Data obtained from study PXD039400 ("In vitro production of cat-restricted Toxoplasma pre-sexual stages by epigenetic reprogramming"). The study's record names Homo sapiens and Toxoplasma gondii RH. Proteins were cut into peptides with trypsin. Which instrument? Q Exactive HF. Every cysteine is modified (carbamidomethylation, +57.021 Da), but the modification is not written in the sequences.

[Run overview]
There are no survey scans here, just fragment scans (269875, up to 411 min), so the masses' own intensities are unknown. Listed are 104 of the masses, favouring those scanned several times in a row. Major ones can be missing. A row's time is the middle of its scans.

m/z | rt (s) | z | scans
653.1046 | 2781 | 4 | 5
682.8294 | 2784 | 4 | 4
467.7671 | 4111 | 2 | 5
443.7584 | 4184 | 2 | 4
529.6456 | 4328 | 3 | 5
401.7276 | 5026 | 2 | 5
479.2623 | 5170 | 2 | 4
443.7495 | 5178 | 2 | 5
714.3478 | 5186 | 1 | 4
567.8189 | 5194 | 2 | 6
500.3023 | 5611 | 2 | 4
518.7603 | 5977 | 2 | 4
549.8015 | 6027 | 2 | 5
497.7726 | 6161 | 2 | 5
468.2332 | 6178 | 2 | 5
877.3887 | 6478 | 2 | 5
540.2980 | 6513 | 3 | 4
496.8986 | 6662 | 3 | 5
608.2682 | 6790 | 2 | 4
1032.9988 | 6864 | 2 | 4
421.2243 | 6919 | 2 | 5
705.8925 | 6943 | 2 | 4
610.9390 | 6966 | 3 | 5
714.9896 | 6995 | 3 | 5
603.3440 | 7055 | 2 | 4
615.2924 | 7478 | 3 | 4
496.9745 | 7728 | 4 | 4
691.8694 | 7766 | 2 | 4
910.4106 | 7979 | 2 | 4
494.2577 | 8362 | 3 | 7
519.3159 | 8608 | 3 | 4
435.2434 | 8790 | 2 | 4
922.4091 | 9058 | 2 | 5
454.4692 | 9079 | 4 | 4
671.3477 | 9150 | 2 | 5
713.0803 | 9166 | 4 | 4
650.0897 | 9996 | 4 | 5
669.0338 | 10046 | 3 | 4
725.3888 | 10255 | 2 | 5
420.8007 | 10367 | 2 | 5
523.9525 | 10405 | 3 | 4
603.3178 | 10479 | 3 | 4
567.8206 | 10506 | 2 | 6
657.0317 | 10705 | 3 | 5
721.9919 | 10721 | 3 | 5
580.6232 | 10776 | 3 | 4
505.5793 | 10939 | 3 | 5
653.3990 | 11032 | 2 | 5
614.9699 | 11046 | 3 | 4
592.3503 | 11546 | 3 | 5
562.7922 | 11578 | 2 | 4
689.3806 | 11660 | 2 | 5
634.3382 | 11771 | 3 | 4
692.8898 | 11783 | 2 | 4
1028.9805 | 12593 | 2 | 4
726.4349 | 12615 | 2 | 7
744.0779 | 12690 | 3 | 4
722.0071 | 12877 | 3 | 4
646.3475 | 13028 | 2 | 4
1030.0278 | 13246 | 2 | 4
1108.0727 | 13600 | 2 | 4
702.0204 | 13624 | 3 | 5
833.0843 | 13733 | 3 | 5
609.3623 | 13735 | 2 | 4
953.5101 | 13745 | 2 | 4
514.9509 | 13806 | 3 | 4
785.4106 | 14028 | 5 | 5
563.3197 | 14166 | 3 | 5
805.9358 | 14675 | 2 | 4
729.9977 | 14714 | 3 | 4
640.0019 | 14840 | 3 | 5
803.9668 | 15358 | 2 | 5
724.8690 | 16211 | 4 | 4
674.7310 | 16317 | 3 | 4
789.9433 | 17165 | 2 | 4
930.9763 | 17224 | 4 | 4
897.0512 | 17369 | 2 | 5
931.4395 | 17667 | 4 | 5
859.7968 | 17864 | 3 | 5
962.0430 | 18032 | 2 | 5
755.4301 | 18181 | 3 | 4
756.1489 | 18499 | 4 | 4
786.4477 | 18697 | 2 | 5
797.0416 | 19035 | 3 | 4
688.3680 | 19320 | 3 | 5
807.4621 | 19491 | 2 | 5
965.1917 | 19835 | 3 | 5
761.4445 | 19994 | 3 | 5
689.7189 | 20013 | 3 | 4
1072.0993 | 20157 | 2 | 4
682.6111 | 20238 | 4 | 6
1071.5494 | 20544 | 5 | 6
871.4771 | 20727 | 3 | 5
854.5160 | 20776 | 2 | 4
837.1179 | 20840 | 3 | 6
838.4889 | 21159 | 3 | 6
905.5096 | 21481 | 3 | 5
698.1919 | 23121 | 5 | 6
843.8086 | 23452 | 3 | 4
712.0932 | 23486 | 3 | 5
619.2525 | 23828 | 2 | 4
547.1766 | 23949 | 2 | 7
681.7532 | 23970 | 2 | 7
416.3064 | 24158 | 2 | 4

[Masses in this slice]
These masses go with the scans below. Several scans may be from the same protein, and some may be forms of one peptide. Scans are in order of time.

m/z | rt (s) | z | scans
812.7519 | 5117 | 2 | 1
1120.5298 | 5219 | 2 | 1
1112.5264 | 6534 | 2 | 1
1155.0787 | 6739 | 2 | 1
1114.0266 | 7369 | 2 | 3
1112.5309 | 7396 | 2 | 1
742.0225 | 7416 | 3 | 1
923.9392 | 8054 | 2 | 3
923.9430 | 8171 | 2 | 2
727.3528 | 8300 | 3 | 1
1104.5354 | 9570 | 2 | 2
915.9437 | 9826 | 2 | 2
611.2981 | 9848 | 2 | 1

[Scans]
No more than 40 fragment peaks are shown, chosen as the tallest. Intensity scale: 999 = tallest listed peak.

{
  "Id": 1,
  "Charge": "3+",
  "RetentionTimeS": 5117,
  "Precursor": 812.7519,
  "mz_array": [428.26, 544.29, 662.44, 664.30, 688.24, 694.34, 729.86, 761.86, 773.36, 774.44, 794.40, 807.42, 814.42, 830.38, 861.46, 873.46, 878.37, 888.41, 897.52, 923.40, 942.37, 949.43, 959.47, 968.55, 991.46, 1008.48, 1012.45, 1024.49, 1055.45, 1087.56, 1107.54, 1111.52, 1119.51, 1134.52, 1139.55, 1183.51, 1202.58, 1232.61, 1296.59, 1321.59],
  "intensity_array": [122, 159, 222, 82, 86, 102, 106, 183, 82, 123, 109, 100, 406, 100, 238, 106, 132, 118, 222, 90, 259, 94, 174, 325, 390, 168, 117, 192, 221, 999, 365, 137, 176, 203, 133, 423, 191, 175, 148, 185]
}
Match: KHLVLAPWCEDPESEEQIKK (0.90)
Fragment assignments: y9++ 544.29 | b6 662.44 | int(PWCED) 688.24 | y6 774.44 | y13-H2O++ 830.38 | y7 861.46 | y9 1087.56 | y10 1202.58

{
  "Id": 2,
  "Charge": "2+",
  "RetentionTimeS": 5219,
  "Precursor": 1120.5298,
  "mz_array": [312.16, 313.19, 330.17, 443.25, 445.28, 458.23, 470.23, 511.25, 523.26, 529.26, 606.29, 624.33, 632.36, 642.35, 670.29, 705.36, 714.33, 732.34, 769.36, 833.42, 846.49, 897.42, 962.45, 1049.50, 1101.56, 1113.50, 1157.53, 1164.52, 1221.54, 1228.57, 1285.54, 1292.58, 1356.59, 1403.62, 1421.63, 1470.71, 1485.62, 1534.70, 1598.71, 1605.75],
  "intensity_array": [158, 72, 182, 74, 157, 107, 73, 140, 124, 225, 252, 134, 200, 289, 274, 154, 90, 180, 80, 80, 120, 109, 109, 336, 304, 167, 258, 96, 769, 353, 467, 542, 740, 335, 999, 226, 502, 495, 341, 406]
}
Match: LSEIQAIEAGDSEQVM[Oxidation]TGAM[Oxidation]K (0.99)
Fragment assignments: b3-H2O 312.16 | int(IQA) 313.19 | b3 330.17 | b4 443.25 | y5 523.26 | y6-CH4SO 606.29 | b6-H2O 624.33 | b6 642.35 | y6 670.29 | y7 769.36 | y8-CH4SO 833.42 | y8 897.42 | y10-CH4SO 1049.50 | y10 1113.50 | y11-CH4SO 1164.52 | y12-CH4SO 1221.54 | y12 1285.54 | y13-CH4SO 1292.58 | y13 1356.59 | y14-CH4SO 1421.63 | y14 1485.62 | y15 1598.71 | y16-CH4SO 1605.75

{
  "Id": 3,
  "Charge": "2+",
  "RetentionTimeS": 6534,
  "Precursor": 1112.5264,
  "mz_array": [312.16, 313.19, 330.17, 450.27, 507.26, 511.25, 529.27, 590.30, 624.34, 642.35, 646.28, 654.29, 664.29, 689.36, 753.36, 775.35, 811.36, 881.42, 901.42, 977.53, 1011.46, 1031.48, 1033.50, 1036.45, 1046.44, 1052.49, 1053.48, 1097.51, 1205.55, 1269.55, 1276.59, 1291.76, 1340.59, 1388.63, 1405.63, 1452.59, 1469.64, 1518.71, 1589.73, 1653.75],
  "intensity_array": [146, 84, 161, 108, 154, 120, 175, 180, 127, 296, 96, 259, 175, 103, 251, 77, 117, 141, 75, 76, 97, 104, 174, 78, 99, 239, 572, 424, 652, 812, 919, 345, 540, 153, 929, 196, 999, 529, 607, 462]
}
Compared with scan 2, this peptide measures about 16.01 Da lighter. Recurring here: that scan's b3 and b6. Shifted by that mass: that scan's y5 to 507.26, y6 to 654.29, y7 to 753.36, y8 to 881.42, y12 to 1269.55.
Match: LSEIQAIEAGDSEQVM[Oxidation]TGAMK (0.98)
Fragment assignments: b3-H2O 312.16 | b3 330.17 | y5 507.26 | y6-CH4SO 590.30 | b6-H2O 624.34 | b6 642.35 | y6 654.29 | y7 753.36 | y8 881.42 | y10-CH4SO 1033.50 | y12-CH4SO 1205.55 | y12 1269.55 | y13-CH4SO 1276.59 | y13 1340.59 | y14-CH4SO 1405.63 | y14-NH3 1452.59 | y14 1469.64 | y15-CH4SO 1518.71 | y16 1653.75

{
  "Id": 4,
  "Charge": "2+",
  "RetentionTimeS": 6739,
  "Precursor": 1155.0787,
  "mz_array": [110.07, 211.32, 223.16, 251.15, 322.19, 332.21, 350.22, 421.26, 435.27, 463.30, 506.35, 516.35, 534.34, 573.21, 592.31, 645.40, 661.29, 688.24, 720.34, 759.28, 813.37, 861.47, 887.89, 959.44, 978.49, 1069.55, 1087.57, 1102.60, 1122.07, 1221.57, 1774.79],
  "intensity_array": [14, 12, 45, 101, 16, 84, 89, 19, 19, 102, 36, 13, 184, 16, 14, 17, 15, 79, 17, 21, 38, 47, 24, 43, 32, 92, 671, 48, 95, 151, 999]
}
Match: HLVLAPWCEDPESEEQIKK isolated at M+1 (0.90)
Fragment assignments: H immonium 110.07 | a2 223.16 | b2 251.15 | b3-H2O 332.21 | b3 350.22 | b4 463.30 | a5 506.35 | y4 516.35 | b5 534.34 | y5 645.40 | int(PWCED) 688.24 | y7 861.47 | y14++ 887.89 | y9-H2O 1069.55 | y9 1087.57 | b10 1221.57 | y14 1774.79

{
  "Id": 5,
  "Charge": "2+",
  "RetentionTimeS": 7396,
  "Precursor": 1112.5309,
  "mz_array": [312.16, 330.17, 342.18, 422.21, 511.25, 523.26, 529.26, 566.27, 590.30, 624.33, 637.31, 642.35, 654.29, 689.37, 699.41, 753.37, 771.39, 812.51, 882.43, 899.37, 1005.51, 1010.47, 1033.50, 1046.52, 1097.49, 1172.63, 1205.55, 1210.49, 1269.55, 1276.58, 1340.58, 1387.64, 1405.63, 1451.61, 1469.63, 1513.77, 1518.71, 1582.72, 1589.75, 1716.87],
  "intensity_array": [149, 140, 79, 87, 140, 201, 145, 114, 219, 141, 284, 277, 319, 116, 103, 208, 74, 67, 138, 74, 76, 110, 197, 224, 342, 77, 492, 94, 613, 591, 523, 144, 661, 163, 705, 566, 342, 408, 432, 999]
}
The same precursor as scan 3, but 14 min later. A modification may sit on another residue here, which would move the fragments between the two sites. Recurring here: scan 3's b3, b6, y6, y7, y12, y13 and y14.
Match: LSEIQAIEAGDSEQVMTGAM[Oxidation]K (0.98)
Fragment assignments: b3-H2O 312.16 | b3 330.17 | y4 422.21 | y5 523.26 | y6-CH4SO 590.30 | b6-H2O 624.33 | b6 642.35 | y6 654.29 | y7-CH4SO 689.37 | y7 753.37 | y9 1010.47 | y10-CH4SO 1033.50 | y10 1097.49 | y12-CH4SO 1205.55 | y12 1269.55 | y13 1340.58 | y14-CH4SO 1405.63 | y14-H2O 1451.61 | y14 1469.63 | y15-CH4SO 1518.71 | y15 1582.72 | y16-CH4SO 1589.75

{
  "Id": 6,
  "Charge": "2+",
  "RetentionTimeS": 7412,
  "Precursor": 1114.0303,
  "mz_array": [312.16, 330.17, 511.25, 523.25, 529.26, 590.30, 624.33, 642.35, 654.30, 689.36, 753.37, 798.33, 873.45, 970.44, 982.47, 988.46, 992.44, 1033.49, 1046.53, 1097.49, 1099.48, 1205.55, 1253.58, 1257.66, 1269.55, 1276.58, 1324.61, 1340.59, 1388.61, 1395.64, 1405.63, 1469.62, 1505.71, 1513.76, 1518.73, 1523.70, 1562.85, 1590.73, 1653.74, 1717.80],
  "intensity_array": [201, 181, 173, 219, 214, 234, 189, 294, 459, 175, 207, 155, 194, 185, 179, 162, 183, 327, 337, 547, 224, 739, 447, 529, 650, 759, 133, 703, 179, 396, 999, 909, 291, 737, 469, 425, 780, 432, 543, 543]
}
Match: LSEIQAIEAGDSEQVMTGAM[Oxidation]K isolated at M+3 (0.90); LSEIQAIEAGDSEQVM[Oxidation]TGAMK isolated at M+3 (0.05)
Same sequence; the site is what is uncertain.
Fragment assignments for the leading candidate: b3-H2O 312.16 | b3 330.17 | y5 523.25 | y6-CH4SO 590.30 | b6-H2O 624.33 | b6 642.35 | y6 654.30 | y7 753.37 | y10 1097.49 | y12-CH4SO 1205.55 | y12 1269.55 | y13-CH4SO 1276.58 | y13 1340.59 | y14-CH4SO 1405.63 | y14 1469.62 | y16 1653.74 | y17-CH4SO 1717.80

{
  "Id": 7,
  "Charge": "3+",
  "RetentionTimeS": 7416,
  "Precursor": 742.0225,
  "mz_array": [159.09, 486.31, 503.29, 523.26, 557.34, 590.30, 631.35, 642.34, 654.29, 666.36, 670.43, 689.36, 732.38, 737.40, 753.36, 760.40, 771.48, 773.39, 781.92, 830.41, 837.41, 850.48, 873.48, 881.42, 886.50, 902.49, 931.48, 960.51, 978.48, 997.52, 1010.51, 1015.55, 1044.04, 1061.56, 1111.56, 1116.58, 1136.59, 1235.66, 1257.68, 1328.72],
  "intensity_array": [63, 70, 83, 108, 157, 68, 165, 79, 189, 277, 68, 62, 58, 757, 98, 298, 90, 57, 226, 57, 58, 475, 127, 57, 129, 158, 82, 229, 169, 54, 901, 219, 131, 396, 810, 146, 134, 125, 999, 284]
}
Same neutral mass as scan 5, in a different charge state and at about the same time. Recurring here: scan 5's b6, y5, y6 and y7.
Match: LSEIQAIEAGDSEQVMTGAM[Oxidation]K (0.85); LSEIQAIEAGDSEQVM[Oxidation]TGAMK (0.05)
Same sequence; the site is what is uncertain.
Fragment assignments for the leading candidate: y5 523.26 | y6-CH4SO 590.30 | b6 642.34 | y6 654.29 | y7-CH4SO 689.36 | y7 753.36 | y8 881.42
Looks chimeric with: GEWTCIAYSQLR, charge 2, m/z 742.36; its peaks: y4 503.29 | y5 666.36 | y6 737.40 | y7 850.48 | y8 1010.51 | y9 1111.56

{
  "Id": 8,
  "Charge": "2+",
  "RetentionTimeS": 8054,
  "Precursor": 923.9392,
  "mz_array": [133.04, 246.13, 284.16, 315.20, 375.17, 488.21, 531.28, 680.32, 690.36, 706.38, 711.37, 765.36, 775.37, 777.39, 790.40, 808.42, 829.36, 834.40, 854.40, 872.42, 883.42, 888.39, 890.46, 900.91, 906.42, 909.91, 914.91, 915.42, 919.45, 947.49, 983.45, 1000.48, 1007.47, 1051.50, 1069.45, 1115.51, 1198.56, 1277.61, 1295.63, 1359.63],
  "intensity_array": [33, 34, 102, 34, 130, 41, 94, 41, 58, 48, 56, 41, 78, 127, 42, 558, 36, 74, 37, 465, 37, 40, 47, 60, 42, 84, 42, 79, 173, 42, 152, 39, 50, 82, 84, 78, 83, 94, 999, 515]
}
Match: TLCIPFDQPPM[Oxidation]PEGTK (0.90)
Fragment assignments: C(cam) immonium 133.04 | b3 375.17 | int(PFDQ) 488.21 | y5 531.28 | y12++ 680.32 | y7-CH4SO 711.37 | y7 775.37 | y8-CH4SO 808.42 | y8-H2O 854.40 | y8 872.42 | parent-NH3++ 915.42 | y9-NH3 983.45 | y9 1000.48 | y10 1115.51 | y12-CH4SO 1295.63 | y12 1359.63

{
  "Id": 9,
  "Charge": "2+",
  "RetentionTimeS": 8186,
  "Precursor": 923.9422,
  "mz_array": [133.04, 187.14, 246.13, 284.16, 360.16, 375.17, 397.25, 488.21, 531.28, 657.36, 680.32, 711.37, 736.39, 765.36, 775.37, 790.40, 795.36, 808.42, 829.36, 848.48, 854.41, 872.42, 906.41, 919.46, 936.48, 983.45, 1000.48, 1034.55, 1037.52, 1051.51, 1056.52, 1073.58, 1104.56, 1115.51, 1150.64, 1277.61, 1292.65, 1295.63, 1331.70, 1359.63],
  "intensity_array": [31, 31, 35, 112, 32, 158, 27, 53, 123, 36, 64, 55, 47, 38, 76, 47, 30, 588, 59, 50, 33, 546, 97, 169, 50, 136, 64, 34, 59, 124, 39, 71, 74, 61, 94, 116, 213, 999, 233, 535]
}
The same precursor as scan 8, but 2 min later. The peaks in common include that scan's b3, y5, y7, y8, y9, y10, y12 and y12++.
Match: TLCIPFDQPPM[Oxidation]PEGTK (0.90)
Fragment assignments: C(cam) immonium 133.04 | a2 187.14 | int(PFD) 360.16 | b3 375.17 | y5 531.28 | y12++ 680.32 | y7-CH4SO 711.37 | y7 775.37 | y8-CH4SO 808.42 | y8-H2O 854.41 | y8 872.42 | y9-CH4SO 936.48 | y9-NH3 983.45 | y9 1000.48 | y10-CH4SO 1051.51 | y10 1115.51 | y12-CH4SO 1295.63 | y12 1359.63

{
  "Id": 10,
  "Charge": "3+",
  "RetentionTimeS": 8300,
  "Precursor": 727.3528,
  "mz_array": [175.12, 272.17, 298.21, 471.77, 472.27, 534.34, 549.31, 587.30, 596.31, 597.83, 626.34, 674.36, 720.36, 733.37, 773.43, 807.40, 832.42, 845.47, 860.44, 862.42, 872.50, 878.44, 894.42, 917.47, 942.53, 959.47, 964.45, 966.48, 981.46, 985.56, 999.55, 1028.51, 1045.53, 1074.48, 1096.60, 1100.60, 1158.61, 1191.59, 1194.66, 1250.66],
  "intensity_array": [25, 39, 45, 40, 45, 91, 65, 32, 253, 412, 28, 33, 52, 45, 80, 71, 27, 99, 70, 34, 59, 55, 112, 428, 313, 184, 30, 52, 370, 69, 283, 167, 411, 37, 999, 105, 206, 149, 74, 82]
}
Match: HLVLAPWCEDPESEEQIK (0.90)
Fragment assignments: b5 534.34 | y6 733.37 | y7 862.42 | y8 959.47 | y9 1074.48

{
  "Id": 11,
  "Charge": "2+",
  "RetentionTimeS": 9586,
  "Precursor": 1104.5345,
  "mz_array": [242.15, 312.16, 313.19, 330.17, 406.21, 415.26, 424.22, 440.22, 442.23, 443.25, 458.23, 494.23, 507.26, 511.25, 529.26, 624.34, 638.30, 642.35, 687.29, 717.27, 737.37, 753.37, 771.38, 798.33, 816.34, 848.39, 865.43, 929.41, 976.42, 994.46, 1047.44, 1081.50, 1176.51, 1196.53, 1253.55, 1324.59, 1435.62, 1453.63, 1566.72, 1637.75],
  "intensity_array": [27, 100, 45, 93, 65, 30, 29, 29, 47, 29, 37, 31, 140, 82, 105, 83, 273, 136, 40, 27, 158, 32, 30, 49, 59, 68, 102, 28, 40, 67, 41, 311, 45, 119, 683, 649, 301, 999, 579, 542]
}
Relative to scan 3, the neutral mass is about 15.98 Da lighter. The peaks in common include scan 3's b3, b6 and y5. Moved by the same mass: that scan's y6 to 638.30, y7 to 737.37, y8 to 865.43, y12 to 1253.55, y13 to 1324.59.
Match: LSEIQAIEAGDSEQVMTGAMK (0.99)
Fragment assignments: int(IQ) 242.15 | b3-H2O 312.16 | b3 330.17 | y4 406.21 | a4 415.26 | int(EIQA) 442.23 | b4 443.25 | int(SEIQ) 458.23 | y5 507.26 | b6-H2O 624.34 | y6 638.30 | b6 642.35 | y7 737.37 | y8 865.43 | y9 994.46 | y10 1081.50 | y11 1196.53 | y12 1253.55 | y13 1324.59 | y14-H2O 1435.62 | y14 1453.63 | y15 1566.72 | y16 1637.75

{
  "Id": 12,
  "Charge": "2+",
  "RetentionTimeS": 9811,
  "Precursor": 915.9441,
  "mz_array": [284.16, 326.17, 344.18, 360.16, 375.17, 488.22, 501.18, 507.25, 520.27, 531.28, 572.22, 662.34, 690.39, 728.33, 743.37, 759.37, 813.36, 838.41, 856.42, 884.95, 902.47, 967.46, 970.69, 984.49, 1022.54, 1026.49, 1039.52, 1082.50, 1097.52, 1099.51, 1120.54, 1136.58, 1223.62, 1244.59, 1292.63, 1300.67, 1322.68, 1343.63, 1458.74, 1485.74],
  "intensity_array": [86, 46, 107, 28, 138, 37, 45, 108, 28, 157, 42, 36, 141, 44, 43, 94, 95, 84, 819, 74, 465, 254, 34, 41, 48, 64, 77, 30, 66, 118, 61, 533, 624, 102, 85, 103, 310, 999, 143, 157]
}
Relative to scan 8, the neutral mass is about 15.99 Da lighter. The peaks in common include scan 8's b3 and y5. Moved by the same mass: scan 8's y7 to 759.37, y8 to 856.42, y9 to 984.49, y10 to 1099.51, y12 to 1343.63.
Match: TLCIPFDQPPMPEGTK (0.90)
Fragment assignments: int(PFD) 360.16 | b3 375.17 | y5 531.28 | y7 759.37 | y8-H2O 838.41 | y8 856.42 | y9-NH3 967.46 | y9 984.49 | y10 1099.51 | y12 1343.63

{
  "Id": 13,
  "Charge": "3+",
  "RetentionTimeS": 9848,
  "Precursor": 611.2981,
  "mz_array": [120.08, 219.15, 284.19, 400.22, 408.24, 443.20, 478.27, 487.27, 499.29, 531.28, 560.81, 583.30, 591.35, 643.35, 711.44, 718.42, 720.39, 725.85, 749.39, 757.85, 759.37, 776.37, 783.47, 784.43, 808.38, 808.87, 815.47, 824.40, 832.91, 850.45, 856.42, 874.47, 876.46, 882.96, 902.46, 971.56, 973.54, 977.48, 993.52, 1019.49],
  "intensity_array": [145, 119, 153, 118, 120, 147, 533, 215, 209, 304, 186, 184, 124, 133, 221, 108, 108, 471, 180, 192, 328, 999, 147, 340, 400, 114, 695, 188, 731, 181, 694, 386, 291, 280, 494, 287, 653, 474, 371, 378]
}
Match: TLCIPFDQPPMPEGTK isolated at M+1 (0.70)
Fragment assignments: F immonium 120.08 | y5 531.28 | y7 759.37 | y14++ 808.87 | y8 856.42

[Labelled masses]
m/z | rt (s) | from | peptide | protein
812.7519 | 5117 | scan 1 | KHLVLAPWCEDPESEEQIKK | proline--tRNA ligase (A0A125YZ49)
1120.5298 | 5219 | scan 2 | LSEIQAIEAGDSEQVM[Oxidation]TGAM[Oxidation]K | proline--tRNA ligase (A0A125YZ49)
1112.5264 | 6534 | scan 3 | LSEIQAIEAGDSEQVM[Oxidation]TGAMK | proline--tRNA ligase (A0A125YZ49)
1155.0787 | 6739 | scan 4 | HLVLAPWCEDPESEEQIKK isolated at M+1 | proline--tRNA ligase (A0A125YZ49)
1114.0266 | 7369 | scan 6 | LSEIQAIEAGDSEQVMTGAM[Oxidation]K isolated at M+3 (site uncertain) | proline--tRNA ligase (A0A125YZ49)
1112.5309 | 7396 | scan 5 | LSEIQAIEAGDSEQVMTGAM[Oxidation]K | proline--tRNA ligase (A0A125YZ49)
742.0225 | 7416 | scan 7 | LSEIQAIEAGDSEQVMTGAM[Oxidation]K (site uncertain) | proline--tRNA ligase (A0A125YZ49)
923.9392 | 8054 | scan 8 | TLCIPFDQPPM[Oxidation]PEGTK | proline--tRNA ligase (A0A125YZ49)
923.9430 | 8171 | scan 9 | TLCIPFDQPPM[Oxidation]PEGTK | proline--tRNA ligase (A0A125YZ49)
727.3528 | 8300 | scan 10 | HLVLAPWCEDPESEEQIK | proline--tRNA ligase (A0A125YZ49)
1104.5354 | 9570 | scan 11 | LSEIQAIEAGDSEQVMTGAMK | proline--tRNA ligase (A0A125YZ49)
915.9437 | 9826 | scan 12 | TLCIPFDQPPMPEGTK | proline--tRNA ligase (A0A125YZ49)
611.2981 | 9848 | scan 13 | TLCIPFDQPPMPEGTK isolated at M+1 (uncertain) | proline--tRNA ligase (A0A125YZ49), if the peptide is right

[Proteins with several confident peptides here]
- Scans 1, 2, 3, 4, 5, 6, 7, 8, 9, 10, 11 and 12: 5 peptides of proline--tRNA ligase (TGVEG_219850, A0A125YZ49, Toxoplasma gondii). These scans cover residues 752-771 and 776-812 of its 830 residues. Scan 13 may belong here too.